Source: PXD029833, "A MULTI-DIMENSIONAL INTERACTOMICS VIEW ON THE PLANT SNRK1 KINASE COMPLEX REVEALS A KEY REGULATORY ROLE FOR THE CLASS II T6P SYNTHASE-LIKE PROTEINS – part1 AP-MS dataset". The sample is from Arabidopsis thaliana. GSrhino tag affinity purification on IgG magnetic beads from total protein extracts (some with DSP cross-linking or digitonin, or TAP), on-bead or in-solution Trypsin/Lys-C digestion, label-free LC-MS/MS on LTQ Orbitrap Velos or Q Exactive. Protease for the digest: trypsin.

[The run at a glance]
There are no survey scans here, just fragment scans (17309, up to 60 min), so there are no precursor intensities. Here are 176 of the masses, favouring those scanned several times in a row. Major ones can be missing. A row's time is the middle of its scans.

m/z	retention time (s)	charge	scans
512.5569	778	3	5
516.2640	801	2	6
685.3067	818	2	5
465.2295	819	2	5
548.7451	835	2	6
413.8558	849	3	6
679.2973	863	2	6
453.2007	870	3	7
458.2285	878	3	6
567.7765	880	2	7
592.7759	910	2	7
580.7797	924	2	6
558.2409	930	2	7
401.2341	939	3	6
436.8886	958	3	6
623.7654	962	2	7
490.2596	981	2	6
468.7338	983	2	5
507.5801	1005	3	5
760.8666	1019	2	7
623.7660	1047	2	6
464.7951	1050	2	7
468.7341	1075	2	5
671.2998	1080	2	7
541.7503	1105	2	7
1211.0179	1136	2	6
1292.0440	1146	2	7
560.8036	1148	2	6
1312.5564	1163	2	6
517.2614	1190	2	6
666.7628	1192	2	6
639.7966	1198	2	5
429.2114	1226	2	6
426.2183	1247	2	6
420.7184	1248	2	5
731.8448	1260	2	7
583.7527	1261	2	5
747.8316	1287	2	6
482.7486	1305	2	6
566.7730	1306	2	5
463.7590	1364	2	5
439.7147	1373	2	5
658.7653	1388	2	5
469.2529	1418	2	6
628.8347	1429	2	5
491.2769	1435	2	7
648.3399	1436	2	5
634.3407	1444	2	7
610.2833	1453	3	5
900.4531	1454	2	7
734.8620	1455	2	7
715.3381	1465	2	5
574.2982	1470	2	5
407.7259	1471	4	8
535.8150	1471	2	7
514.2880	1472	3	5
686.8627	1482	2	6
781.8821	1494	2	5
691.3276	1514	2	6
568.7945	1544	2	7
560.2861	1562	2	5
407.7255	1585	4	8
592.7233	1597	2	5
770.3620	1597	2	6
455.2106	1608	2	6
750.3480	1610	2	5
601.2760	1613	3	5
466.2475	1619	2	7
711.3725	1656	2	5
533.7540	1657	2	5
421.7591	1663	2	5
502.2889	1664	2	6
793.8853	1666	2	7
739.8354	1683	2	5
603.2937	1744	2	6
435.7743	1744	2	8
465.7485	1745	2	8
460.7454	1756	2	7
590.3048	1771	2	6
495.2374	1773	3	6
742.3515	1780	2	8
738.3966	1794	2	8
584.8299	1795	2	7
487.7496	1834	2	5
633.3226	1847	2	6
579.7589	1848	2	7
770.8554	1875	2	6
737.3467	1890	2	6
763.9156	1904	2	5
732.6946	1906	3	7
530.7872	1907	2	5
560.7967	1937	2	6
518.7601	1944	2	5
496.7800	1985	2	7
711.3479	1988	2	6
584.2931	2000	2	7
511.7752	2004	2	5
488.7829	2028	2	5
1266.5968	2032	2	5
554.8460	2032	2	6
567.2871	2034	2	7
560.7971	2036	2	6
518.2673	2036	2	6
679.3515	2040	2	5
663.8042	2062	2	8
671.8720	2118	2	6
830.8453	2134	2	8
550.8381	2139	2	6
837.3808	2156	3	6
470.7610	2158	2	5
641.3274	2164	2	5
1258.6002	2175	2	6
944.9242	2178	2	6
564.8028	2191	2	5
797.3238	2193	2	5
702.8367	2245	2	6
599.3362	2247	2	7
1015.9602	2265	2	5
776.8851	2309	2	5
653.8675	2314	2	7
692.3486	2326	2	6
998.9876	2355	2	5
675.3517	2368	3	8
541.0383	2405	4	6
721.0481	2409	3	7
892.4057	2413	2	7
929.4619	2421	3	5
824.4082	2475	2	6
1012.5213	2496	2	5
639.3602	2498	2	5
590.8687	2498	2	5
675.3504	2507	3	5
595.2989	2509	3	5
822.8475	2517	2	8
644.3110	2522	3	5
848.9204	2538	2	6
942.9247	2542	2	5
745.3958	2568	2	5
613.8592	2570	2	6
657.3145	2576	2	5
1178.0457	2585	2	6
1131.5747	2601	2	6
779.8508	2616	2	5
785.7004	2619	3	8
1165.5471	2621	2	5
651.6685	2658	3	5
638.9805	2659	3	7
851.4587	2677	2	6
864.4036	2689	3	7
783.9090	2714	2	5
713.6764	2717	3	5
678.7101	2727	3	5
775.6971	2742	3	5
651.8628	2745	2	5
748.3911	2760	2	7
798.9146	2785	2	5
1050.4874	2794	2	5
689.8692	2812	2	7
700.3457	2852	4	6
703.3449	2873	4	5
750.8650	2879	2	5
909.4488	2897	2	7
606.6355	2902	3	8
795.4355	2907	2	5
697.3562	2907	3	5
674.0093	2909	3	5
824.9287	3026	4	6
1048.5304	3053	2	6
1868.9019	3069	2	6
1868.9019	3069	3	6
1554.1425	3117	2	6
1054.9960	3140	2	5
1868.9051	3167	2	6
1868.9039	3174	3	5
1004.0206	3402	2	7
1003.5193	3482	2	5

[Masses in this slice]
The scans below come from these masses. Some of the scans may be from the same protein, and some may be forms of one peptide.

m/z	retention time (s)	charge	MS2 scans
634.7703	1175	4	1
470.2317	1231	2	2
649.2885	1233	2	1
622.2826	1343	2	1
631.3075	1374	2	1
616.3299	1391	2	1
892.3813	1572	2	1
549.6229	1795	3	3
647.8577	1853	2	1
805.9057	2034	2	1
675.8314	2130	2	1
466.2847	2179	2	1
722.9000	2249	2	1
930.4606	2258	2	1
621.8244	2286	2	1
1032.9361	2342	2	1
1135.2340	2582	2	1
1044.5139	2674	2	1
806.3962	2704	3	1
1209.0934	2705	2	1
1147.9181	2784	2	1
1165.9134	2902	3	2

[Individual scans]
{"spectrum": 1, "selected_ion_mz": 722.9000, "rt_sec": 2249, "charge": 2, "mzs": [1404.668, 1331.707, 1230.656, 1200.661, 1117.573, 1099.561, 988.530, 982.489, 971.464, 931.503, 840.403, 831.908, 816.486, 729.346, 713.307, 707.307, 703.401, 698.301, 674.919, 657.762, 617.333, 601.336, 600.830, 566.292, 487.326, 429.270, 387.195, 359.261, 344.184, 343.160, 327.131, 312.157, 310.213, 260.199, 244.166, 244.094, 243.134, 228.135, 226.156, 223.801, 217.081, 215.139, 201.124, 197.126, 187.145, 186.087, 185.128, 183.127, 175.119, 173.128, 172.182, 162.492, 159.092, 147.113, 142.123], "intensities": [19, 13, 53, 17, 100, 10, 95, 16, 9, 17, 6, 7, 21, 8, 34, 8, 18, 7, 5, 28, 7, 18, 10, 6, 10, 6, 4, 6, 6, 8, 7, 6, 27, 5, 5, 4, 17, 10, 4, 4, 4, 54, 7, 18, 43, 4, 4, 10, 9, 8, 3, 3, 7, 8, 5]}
Sequences that fit:
- ITIEGDLTDQVIK, 0.99
From: hypothetical protein (AT9943_LOCUS7035, A0A7G2E9Y2)
Matched peaks:
ion	m/z
y1	147.11
y2	260.20
y3	359.26
y4	487.33
y6	703.40
y7	816.49
y8	931.50
y9	988.53
y10	1117.57
y11	1230.66
y12	1331.71
b2	215.14
y10-H2O	1099.56
b2-H2O	197.13
b3-H2O	310.21
a2	187.15
internal TD	217.08
internal QV	228.14
internal IE	243.13
internal DQ	244.09
internal DQV	343.16
internal TIE	344.18

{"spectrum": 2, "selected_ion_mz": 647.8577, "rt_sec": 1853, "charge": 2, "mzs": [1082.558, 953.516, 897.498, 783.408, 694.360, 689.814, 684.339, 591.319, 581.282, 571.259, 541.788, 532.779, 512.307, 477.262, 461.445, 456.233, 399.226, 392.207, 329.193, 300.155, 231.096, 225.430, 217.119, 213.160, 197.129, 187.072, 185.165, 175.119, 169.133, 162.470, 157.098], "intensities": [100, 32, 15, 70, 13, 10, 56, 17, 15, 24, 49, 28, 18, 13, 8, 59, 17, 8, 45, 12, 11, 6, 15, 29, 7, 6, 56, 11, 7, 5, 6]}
Sequences that fit:
- LVEGLVLDHGSR, 0.50
- LVEGIVLDHGSR, 0.50
From: T-complex protein 1 subunit zeta 1 (CCT6A, Q9M888) (or a close relative)
Matched peaks for the leading candidate:
ion	m/z
y1	175.12
y4	456.23
y5	571.26
y6	684.34
y7	783.41
y7++	392.21
y9	953.52
y9++	477.26
y10	1082.56
y10++	541.79
y11++	591.32
b2	213.16
b4	399.23
b5	512.31
y10-H2O++	532.78
a2	185.17
internal EG	187.07
internal EGL	300.16

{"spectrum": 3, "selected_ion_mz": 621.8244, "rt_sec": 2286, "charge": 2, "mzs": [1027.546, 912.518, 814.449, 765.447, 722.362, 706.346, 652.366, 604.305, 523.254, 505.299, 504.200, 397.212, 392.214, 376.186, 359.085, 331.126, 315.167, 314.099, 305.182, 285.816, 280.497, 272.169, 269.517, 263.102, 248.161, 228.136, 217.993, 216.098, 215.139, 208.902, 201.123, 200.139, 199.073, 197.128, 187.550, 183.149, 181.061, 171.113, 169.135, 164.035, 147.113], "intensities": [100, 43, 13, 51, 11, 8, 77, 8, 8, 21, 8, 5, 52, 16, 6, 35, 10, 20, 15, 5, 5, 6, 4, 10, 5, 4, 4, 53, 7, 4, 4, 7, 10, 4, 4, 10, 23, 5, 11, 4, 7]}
Sequences that fit:
- SQDFLFISGTK, 0.99
From: ATP sulfurylase 4, chloroplastic (APS4, Q9S7D8)
Matched peaks:
ion	m/z
y1	147.11
y2	248.16
y3	305.18
y4	392.21
y5	505.30
y6	652.37
y7	765.45
y8	912.52
y9	1027.55
b2	216.10
b3	331.13
b2-NH3	199.07
b3-NH3	314.10
internal IS	201.12
internal DF	263.10
internal DFL	376.19
internal DFLF	523.25

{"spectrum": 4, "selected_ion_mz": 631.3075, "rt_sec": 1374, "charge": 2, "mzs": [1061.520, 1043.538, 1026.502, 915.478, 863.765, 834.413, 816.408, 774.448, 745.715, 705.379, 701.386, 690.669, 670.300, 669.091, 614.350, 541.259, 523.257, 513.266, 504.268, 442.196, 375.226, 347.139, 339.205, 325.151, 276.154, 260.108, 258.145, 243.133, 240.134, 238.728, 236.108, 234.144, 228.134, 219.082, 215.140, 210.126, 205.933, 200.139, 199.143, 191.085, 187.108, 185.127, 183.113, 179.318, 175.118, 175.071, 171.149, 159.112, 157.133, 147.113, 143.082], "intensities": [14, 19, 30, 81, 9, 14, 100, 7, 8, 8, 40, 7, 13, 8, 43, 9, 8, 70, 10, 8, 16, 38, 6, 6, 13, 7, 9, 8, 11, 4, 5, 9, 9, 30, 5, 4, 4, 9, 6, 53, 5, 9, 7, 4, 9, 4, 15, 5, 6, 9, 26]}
Sequences that fit:
- SMQVDSPAAVEK, 0.99
From: 26S proteasome non-ATPase regulatory subunit 1 homolog A (RPN2A, O48844)
Matched peaks:
ion	m/z
y1	147.11
y2	276.15
y3	375.23
y6	614.35
y7	701.39
y8	816.41
y9	915.48
y10	1043.54
b2	219.08
b3	347.14
y2-H2O	258.15
y10-NH3	1026.50
y10-H2O++	513.27
a2	191.09
internal AA	143.08
internal QV-CO	200.14
internal QV	228.13
internal PAA	240.13
internal MQ	260.11
internal PAAV	339.21

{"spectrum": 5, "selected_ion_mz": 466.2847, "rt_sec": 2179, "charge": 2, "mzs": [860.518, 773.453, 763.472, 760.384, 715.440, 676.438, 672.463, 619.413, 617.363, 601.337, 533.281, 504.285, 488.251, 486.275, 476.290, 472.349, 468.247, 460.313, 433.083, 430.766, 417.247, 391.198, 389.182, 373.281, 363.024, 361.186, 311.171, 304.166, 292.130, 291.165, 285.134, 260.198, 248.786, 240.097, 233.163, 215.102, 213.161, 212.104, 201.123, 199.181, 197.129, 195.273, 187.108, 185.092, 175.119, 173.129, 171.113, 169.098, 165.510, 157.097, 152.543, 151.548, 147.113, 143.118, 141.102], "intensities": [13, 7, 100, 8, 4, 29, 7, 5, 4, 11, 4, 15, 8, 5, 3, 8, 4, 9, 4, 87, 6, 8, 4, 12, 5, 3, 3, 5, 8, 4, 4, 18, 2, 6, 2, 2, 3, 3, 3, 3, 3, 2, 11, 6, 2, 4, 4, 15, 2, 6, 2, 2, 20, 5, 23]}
Sequences that fit:
- APSGFVLLK, 0.99
From: 26S proteasome non-ATPase regulatory subunit 1 homolog A (RPN2A, O48844)
Matched peaks:
ion	m/z
y1	147.11
y2	260.20
y3	373.28
y4	472.35
y5	619.41
y6	676.44
y7	763.47
y8	860.52
y8++	430.77
b2	169.10
a2	141.10
internal PS-CO	157.10
internal PS	185.09
internal VL	213.16
internal SGF	292.13
internal GFV	304.17
internal PSGF	389.18
internal SGFV	391.20
internal GFVL	417.25
internal PSGFV	488.25
internal PSGFVL	601.34

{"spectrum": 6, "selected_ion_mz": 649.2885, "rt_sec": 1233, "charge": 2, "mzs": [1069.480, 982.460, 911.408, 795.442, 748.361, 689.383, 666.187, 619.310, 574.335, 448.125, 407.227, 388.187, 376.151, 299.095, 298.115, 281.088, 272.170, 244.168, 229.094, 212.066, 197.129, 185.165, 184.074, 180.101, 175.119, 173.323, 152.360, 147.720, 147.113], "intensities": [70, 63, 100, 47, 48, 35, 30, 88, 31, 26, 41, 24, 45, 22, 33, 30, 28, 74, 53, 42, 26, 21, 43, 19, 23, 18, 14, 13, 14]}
Sequences that fit:
- NNSAYEPDYPK, 0.99
From: La protein 1 (LA1, Q93ZV7)
Matched peaks:
ion	m/z
y1	147.11
y2	244.17
y3	407.23
y5	619.31
y6	748.36
y7	911.41
y8	982.46
y9	1069.48
b2	229.09
b2-NH3	212.07
b3-H2O	298.12
b3-NH3	299.10
internal PDY	376.15

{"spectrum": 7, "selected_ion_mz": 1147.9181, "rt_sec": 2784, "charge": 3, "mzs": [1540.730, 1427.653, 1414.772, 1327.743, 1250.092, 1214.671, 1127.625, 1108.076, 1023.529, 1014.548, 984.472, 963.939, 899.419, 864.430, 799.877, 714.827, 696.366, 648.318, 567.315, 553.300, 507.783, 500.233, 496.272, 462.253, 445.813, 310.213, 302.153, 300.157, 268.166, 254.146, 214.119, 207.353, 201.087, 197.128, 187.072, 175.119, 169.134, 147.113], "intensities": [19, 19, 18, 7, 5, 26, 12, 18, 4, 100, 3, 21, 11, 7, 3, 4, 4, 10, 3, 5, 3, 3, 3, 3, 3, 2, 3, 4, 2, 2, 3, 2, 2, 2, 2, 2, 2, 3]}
Sequences that fit:
- VNMEEEDRVEPVLGEAEVSISIPGLVGESVEK as its M+2 isotope, 0.90
From: RRM domain-containing protein (C24_LOCUS25672, A0A5S9YFG5)
Matched peaks:
ion	m/z
y1	147.11
y4	462.25
y6	648.32
y10	1014.55
y10++	507.78
y11	1127.63
y12	1214.67
y13	1327.74
y14	1414.77
b2	214.12
b12	1427.65
b13	1540.73
b16++	899.42
b17++	963.94
internal PV-CO	169.13
internal GE	187.07
internal PV	197.13
internal EA	201.09
internal IPG	268.17
internal LGE	300.16
internal PVL	310.21
internal PGLVGE	553.30
internal PVLGEA	567.32

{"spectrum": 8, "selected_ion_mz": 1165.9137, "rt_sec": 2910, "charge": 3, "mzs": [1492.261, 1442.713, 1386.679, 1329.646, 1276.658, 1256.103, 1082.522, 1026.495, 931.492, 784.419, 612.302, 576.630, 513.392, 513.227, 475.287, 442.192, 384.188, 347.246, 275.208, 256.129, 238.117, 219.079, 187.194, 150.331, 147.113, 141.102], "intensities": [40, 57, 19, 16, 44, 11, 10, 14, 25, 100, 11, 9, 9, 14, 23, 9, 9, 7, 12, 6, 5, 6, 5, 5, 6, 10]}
Sequences that fit: unknown

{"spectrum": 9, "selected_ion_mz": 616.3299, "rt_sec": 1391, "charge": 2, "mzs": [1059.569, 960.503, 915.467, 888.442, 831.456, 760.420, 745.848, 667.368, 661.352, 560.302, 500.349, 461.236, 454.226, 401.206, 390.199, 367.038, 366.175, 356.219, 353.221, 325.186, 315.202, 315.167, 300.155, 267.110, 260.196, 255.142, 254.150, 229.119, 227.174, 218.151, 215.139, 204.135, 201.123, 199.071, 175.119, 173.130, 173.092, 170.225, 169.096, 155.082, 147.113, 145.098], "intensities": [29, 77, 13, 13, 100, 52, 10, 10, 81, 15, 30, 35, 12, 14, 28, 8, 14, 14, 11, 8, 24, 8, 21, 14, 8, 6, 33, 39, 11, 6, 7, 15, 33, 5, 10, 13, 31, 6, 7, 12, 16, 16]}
Sequences that fit:
- ATVEAVTVAGEGK, 0.99
From: DM2 domain-containing protein (At1g31760, A0A178W7A8)
Matched peaks:
ion	m/z
y1	147.11
y2	204.14
y4	390.20
y5	461.24
y6	560.30
y7	661.35
y8	760.42
y9	831.46
y10	960.50
y11	1059.57
b2	173.09
b4	401.21
y3-H2O	315.17
b2-H2O	155.08
b3-H2O	254.15
b5-H2O	454.23
a2	145.10
internal TV-CO	173.13
internal TV	201.12
internal VE	229.12
internal VEA	300.16

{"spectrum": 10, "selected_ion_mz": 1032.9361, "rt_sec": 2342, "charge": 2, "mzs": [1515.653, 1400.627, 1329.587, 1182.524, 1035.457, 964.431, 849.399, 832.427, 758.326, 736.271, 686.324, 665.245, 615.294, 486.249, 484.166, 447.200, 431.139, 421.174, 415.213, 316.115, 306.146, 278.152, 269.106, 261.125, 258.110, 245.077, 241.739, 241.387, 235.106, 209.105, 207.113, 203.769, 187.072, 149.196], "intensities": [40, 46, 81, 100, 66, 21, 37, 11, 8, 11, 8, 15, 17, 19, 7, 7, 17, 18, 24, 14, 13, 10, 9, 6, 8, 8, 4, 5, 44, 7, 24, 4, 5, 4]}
Sequences that fit:
- YAADEDAFFADYAEAHMK, 0.99
From: L-ascorbate peroxidase 1, cytosolic (APX1, Q05431)
Matched peaks:
ion	m/z
y2	278.15
y3	415.21
y4	486.25
y5	615.29
y6	686.32
y7	849.40
y8	964.43
y9	1035.46
y10	1182.52
y11	1329.59
y12	1400.63
y13	1515.65
y13++	758.33
b2	235.11
b3	306.15
b4	421.17
b6	665.25
b7	736.27
y2-NH3	261.13
a2	207.11
internal AD	187.07
internal AH	209.11
internal DE	245.08
internal AAD	258.11
internal HM	269.11
internal ADE	316.12
internal ADED	431.14

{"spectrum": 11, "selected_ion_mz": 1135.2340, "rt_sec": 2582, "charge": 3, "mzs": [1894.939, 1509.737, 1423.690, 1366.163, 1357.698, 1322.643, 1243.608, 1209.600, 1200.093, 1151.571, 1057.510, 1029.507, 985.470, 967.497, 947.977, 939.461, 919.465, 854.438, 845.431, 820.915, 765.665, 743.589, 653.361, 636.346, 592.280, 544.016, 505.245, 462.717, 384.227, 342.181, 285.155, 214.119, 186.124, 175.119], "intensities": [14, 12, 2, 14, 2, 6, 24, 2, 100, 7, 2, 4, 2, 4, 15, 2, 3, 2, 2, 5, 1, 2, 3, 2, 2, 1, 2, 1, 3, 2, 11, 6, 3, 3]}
Sequences that fit:
- NVAVSSLSSASPPFYPSAPSSNVVHGIQVSMER as its M+2 isotope, 0.90
From: Btz domain-containing protein (C24_LOCUS1577, A0A5S9UHV7)
Matched peaks:
ion	m/z
y1	175.12
y8	919.47
y18	1894.94
y18++	947.98
y19++	1029.51
y21++	1151.57
y22++	1200.09
y23++	1243.61
y25++	1322.64
y26++	1366.16
y29++	1509.74
b2	214.12
b3	285.16
b4	384.23
b9	845.43
y18-NH3++	939.46
b7-H2O	653.36
a2	186.12
internal PPF	342.18
internal PPFY	505.25
internal PFYPS	592.28

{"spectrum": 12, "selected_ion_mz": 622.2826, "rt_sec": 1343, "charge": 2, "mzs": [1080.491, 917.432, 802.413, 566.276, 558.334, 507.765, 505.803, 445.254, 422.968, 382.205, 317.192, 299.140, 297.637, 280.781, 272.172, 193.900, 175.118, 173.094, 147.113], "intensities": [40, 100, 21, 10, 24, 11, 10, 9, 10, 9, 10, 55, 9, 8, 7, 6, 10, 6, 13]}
Sequences that fit:
- YYDEDLQAAR, 0.99
From: Protein NCA1 (NCA1, Q9M2V1)
Matched peaks:
ion	m/z
y1	175.12
y3	317.19
y4	445.25
y5	558.33
y8	917.43
y9	1080.49
a2	299.14

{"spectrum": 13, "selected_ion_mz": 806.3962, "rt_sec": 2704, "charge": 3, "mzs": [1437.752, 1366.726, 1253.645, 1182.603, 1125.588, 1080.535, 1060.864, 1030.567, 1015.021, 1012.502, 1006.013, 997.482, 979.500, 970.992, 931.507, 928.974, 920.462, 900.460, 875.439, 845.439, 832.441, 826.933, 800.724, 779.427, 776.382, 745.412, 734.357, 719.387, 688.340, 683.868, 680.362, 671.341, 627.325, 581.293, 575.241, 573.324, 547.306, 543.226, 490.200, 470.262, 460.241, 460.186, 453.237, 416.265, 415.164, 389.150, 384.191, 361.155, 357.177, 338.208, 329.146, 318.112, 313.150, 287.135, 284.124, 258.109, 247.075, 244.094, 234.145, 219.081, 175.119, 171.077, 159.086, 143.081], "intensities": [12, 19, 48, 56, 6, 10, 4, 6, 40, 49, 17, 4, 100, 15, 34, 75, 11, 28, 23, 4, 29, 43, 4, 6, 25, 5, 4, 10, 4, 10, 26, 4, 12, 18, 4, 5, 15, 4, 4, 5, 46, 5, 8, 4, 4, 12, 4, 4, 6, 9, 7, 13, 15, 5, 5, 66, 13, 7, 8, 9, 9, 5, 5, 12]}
Sequences that fit:
- AADMATGFTNALAGLHVNDMIQR, 0.99
From: DUF7798 domain-containing protein (At2g15860, A0A178VMJ6)
Matched peaks:
ion	m/z
y1	175.12
y3	416.27
y4	547.31
y6	776.38
y7	875.44
y8	1012.50
y9	1125.59
y10	1182.60
y11	1253.65
y11++	627.33
y12	1366.73
y12++	683.87
y13	1437.75
y13++	719.39
y15++	826.93
y16++	900.46
y17++	928.97
y18++	979.50
y19++	1015.02
y20++	1080.54
b2	143.08
b3	258.11
b4	389.15
b5	460.19
y17-NH3++	920.46
y18-NH3++	970.99
y19-H2O++	1006.01
b6-H2O	543.23
a4	361.16
prec-NH3+++	800.72
internal DM-CO	219.08
internal DM	247.08
internal TNA	287.14
internal ADM	318.11
internal VND	329.15

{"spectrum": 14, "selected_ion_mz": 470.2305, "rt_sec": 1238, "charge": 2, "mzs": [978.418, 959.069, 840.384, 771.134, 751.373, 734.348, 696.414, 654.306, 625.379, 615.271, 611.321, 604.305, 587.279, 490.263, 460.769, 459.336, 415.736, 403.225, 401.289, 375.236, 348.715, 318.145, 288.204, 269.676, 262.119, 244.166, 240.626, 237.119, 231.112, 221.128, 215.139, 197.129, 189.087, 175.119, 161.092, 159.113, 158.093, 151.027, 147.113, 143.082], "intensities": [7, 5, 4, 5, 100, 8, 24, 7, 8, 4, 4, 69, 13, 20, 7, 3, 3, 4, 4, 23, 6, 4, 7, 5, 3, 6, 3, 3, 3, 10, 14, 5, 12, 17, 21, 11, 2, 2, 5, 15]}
Sequences that fit:
- STFNDSLR, 0.99
From: DUF7798 domain-containing protein (At2g15860, A0A178VMJ6)
Matched peaks:
ion	m/z
y1	175.12
y2	288.20
y3	375.24
y4	490.26
y5	604.31
y6	751.37
b2	189.09
y1-NH3	158.09
y4-NH3++	237.12
y5-NH3	587.28
y6-NH3	734.35
b3-H2O	318.15
a2	161.09
internal FN	262.12

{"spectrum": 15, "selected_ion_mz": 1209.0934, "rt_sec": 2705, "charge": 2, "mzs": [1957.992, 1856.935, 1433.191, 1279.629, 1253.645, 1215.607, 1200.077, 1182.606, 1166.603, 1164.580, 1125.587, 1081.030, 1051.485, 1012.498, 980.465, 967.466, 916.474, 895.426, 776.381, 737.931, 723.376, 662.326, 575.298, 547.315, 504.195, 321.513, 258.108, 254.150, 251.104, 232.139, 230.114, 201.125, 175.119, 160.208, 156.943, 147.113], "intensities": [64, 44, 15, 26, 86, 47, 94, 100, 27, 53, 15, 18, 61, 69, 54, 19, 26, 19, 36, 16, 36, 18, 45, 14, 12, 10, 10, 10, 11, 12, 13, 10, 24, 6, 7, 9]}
Same neutral mass as scan 13, in a different charge state and at about the same time. The peaks in common include scan 13's b3, y1, y6, y8, y9, y10 and y11.
Sequences that fit:
- AADMATGFTNALAGLHVNDMIQR, 0.90
From: DUF7798 domain-containing protein (At2g15860, A0A178VMJ6)
Matched peaks:
ion	m/z
y1	175.12
y5	662.33
y6	776.38
y8	1012.50
y9	1125.59
y10	1182.61
y11	1253.65
y17	1856.94
y18	1957.99
b3	258.11
y10-H2O	1164.58
a3	230.11
prec-H2O++	1200.08

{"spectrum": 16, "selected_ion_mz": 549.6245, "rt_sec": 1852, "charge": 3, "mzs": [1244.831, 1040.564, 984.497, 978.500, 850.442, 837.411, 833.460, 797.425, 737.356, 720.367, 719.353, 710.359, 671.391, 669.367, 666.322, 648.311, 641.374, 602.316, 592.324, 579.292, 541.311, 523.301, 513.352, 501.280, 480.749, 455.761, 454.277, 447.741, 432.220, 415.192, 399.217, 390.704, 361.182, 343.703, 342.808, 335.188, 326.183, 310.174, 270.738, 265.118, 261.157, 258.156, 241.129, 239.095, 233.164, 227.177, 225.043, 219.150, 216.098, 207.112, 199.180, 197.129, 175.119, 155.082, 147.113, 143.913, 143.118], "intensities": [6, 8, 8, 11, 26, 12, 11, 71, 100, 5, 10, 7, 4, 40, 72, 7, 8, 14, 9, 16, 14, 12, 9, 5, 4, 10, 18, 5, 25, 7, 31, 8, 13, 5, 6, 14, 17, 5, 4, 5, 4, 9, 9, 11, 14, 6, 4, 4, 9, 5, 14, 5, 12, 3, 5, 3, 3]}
Sequences that fit:
- TRPVSQQLASFAGER, 0.99
From: DM2 domain-containing protein (At1g31760, A0A178W7A8)
Matched peaks:
ion	m/z
y1	175.12
y3	361.18
y4	432.22
y5	579.29
y6	666.32
y7	737.36
y8	850.44
y9	978.50
b2	258.16
b4	454.28
b5	541.31
b6	669.37
b6++	335.19
b7	797.43
b7++	399.22
b8++	455.76
y4-NH3	415.19
y6-H2O	648.31
y7-H2O	719.35
y9-H2O++	480.75
b2-NH3	241.13
b5-H2O	523.30
b6-H2O++	326.18
b7-NH3++	390.70
a6	641.37
internal PV	197.13
internal SQ	216.10

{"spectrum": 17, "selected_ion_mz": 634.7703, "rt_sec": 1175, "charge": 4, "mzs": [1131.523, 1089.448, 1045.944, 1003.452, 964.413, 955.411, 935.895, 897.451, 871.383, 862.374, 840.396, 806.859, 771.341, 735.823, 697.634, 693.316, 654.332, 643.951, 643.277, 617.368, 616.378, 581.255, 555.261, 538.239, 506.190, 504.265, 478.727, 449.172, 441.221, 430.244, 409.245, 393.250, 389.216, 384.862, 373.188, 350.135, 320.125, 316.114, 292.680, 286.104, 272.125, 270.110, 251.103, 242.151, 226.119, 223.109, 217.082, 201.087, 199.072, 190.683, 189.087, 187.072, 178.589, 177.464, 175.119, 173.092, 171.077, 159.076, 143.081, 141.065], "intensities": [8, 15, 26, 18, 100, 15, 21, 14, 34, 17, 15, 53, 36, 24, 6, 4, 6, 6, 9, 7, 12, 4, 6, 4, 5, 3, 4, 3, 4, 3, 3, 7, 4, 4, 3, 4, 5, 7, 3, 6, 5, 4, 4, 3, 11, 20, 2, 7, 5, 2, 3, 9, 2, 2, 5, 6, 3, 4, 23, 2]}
Sequences that fit:
- AAESSYGEEAASDHQYGEVNHER, 0.99
From: RRM domain-containing protein (C24_LOCUS25672, A0A5S9YFG5)
Matched peaks:
ion	m/z
y1	175.12
y3	441.22
y4	555.26
y5	654.33
y7	840.40
y8	1003.45
y9	1131.52
y12++	735.82
y13++	771.34
y14++	806.86
y14+++	538.24
y15++	871.38
y15+++	581.26
y16++	935.90
y17++	964.41
y17+++	643.28
y18++	1045.94
y18+++	697.63
b2	143.08
b3	272.13
y15-H2O++	862.37
y17-H2O++	955.41
internal AS-H2O	141.07
internal AS	159.08
internal AE-CO	173.09
internal GE	187.07
internal ES-CO	189.09
internal ES-H2O	199.07
internal AE	201.09
internal ES	217.08
internal SY-CO	223.11
internal SY	251.10
internal GEE	316.11
internal YGE	350.14

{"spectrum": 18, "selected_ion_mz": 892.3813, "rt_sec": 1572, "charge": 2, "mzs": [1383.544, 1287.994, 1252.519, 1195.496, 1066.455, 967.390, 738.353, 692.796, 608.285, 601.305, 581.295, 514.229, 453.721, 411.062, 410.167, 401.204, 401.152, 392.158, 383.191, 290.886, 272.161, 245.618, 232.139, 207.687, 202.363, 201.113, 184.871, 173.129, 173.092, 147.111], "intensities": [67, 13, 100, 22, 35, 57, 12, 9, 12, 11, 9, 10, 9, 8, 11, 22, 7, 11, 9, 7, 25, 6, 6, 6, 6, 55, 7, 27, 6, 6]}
Sequences that fit:
- SIAEMGEVDEDSESSAK, 0.99
From: DUF7798 domain-containing protein (At2g15860, A0A178VMJ6)
Matched peaks:
ion	m/z
y1	147.11
y6	608.29
y9	967.39
y10	1066.46
y11	1195.50
y12	1252.52
b3	272.16
b4	401.20
b4-H2O	383.19
b5-H2O	514.23
a2	173.13

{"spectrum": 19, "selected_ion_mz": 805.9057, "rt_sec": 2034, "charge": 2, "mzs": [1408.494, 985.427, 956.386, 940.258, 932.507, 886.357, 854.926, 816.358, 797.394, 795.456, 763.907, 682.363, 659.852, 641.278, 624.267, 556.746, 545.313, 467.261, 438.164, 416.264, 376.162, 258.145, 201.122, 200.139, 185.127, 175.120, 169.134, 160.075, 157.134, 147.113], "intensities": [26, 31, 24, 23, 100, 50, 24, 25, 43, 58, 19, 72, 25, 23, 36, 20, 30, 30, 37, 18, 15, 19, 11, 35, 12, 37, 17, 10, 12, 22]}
Sequences that fit:
- [-17.0265]-QYYLQHIHELQR, 0.99
From: 26S proteasome regulatory subunit 8 homolog A (RPT6A, Q9C5U3)
Matched peaks:
ion	m/z
y1	175.12
y3	416.26
y4	545.31
y5	682.36
y6	795.46
y7	932.51
b3	438.16
b6	816.36
y10-H2O++	659.85
prec-NH3++	797.39

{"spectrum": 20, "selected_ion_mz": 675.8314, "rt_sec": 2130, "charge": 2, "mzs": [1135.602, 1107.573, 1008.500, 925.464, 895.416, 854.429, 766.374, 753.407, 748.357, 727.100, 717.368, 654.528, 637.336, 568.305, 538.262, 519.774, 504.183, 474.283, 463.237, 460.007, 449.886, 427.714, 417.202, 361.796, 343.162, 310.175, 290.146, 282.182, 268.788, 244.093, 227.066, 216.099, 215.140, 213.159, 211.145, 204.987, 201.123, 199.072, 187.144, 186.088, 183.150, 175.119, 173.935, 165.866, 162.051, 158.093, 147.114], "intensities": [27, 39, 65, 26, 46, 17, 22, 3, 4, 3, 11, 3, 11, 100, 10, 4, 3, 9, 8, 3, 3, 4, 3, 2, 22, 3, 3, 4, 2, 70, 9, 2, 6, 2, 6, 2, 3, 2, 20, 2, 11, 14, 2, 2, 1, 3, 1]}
Sequences that fit:
- DQVLEEVTFDR, 0.99
From: DUF7798 domain-containing protein (At2g15860, A0A178VMJ6)
Matched peaks:
ion	m/z
y1	175.12
y2	290.15
y4	538.26
y5	637.34
y6	766.37
y7	895.42
y8	1008.50
y9	1107.57
b2	244.09
b3	343.16
y1-NH3	158.09
y6-H2O	748.36
b2-NH3	227.07
a2	216.10
internal VT	201.12
internal VL	213.16

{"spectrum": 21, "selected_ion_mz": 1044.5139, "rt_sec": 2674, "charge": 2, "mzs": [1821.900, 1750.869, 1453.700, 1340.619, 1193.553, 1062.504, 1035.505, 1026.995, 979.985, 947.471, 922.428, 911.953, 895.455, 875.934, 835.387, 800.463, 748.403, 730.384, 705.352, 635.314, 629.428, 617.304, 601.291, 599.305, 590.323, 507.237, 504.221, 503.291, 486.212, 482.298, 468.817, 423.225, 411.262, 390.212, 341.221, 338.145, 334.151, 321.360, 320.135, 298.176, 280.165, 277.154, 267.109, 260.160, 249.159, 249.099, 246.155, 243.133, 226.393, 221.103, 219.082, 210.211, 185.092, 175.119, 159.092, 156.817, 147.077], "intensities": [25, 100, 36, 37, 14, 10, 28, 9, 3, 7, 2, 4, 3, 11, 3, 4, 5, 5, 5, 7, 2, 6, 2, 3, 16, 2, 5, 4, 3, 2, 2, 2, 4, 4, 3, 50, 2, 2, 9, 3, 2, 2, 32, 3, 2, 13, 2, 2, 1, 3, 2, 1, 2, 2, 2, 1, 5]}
Sequences that fit:
- EHAPSIIFMDEIDSIGSAR, 0.99
From: 26S proteasome regulatory subunit 8 homolog A (RPT6A, Q9C5U3) (or a close relative)
Matched peaks:
ion	m/z
y1	175.12
y2	246.16
y4	390.21
y5	503.29
y6	590.32
y7	705.35
y9	947.47
y10	1062.50
y11	1193.55
y12	1340.62
y13	1453.70
y16	1750.87
y16++	875.93
y17	1821.90
y18++	979.99
b2	267.11
b3	338.15
b6	635.31
b7	748.40
b8	895.46
b2-H2O	249.10
b3-H2O	320.14
b5-H2O	504.22
b6-H2O	617.30
b7-H2O	730.38
prec-H2O++	1035.51
internal PS	185.09
internal EI	243.13
internal PSI-H2O	280.17
internal PSI	298.18
internal PSII	411.26

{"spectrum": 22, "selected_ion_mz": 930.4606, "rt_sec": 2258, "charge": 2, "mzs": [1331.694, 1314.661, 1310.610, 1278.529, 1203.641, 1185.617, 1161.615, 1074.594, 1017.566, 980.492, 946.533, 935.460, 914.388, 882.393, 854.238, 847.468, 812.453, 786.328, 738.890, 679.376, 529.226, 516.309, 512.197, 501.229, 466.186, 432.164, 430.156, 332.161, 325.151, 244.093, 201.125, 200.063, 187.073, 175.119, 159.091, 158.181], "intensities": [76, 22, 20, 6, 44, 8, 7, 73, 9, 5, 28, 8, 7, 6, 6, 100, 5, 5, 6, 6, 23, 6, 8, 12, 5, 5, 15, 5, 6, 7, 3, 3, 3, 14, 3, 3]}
Sequences that fit:
- ADENVQEGAVPAYLLDR, 0.99
From: Ribosome biogenesis protein NSA2 homolog (At5g06360, A0A178URX6)
Matched peaks:
ion	m/z
y1	175.12
y4	516.31
y5	679.38
y7	847.47
y8	946.53
y9	1017.57
y10	1074.59
y11	1203.64
y12	1331.69
b2	187.07
b4	430.16
b5	529.23
b7	786.33
b9	914.39
y11-H2O	1185.62
y12-NH3	1314.66
b5-NH3	512.20
a5	501.23
internal EN	244.09
internal PAY	332.16

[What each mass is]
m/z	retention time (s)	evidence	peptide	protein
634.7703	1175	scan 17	AAESSYGEEAASDHQYGEVNHER	RRM domain-containing protein (A0A5S9YFG5)
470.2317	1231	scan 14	STFNDSLR	DUF7798 domain-containing protein (A0A178VMJ6)
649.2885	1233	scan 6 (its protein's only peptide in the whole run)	NNSAYEPDYPK	LA1 (rests on one peptide)
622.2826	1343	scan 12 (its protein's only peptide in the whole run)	YYDEDLQAAR	NCA1 (rests on one peptide)
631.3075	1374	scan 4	SMQVDSPAAVEK	RPN2A
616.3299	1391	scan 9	ATVEAVTVAGEGK	DM2 domain-containing protein (A0A178W7A8)
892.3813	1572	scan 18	SIAEMGEVDEDSESSAK	DUF7798 domain-containing protein (A0A178VMJ6)
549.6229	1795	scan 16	TRPVSQQLASFAGER	DM2 domain-containing protein (A0A178W7A8)
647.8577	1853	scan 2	LVEGLVLDHGSR (I or L uncertain)	CCT6A (or a close relative)
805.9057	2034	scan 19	[-17.0265]-QYYLQHIHELQR	RPT6A
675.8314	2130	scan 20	DQVLEEVTFDR	DUF7798 domain-containing protein (A0A178VMJ6)
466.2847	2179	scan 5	APSGFVLLK	RPN2A
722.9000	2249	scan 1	ITIEGDLTDQVIK	hypothetical protein (A0A7G2E9Y2)
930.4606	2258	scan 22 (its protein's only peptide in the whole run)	ADENVQEGAVPAYLLDR	Ribosome biogenesis protein NSA2 homolog (A0A178URX6) (rests on one peptide)
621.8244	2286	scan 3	SQDFLFISGTK	APS4
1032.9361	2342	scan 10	YAADEDAFFADYAEAHMK	APX1
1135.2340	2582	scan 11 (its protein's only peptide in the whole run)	NVAVSSLSSASPPFYPSAPSSNVVHGIQVSMER as its M+2 isotope	Btz domain-containing protein (A0A5S9UHV7) (rests on one peptide)
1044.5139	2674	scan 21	EHAPSIIFMDEIDSIGSAR	RPT6A (or a close relative)
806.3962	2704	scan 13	AADMATGFTNALAGLHVNDMIQR	DUF7798 domain-containing protein (A0A178VMJ6)
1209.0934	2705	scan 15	AADMATGFTNALAGLHVNDMIQR	DUF7798 domain-containing protein (A0A178VMJ6)
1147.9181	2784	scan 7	VNMEEEDRVEPVLGEAEVSISIPGLVGESVEK as its M+2 isotope	RRM domain-containing protein (A0A5S9YFG5)
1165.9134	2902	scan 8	unassigned	-

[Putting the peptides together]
- Scans 4 and 5: 2 peptides of 26S proteasome non-ATPase regulatory subunit 1 homolog A (RPN2A, O48844). These scans cover residues 891-902 and 942-950 of its 1004 residues.
- Scans 7 and 17: 2 peptides of RRM domain-containing protein (C24_LOCUS25672, A0A5S9YFG5). These scans cover residues 69-100 and 530-552 of its 708 residues.
- Scans 9 and 16: 2 peptides of DM2 domain-containing protein (At1g31760, A0A178W7A8). These scans cover residues 19-31 and 36-50 of its 112 residues.
- Scans 13, 14, 15, 18 and 20: 4 peptides of DUF7798 domain-containing protein (At2g15860, A0A178VMJ6). These scans cover residues 79-95, 232-242, 334-356 and 476-483 of its 512 residues.
- Scans 19 and 21: 2 peptides of 26S proteasome regulatory subunit 8 homolog A (RPT6A, Q9C5U3). These scans cover residues 34-45 and 252-270 of its 419 residues. 1 of the peptides could also come from a close relative.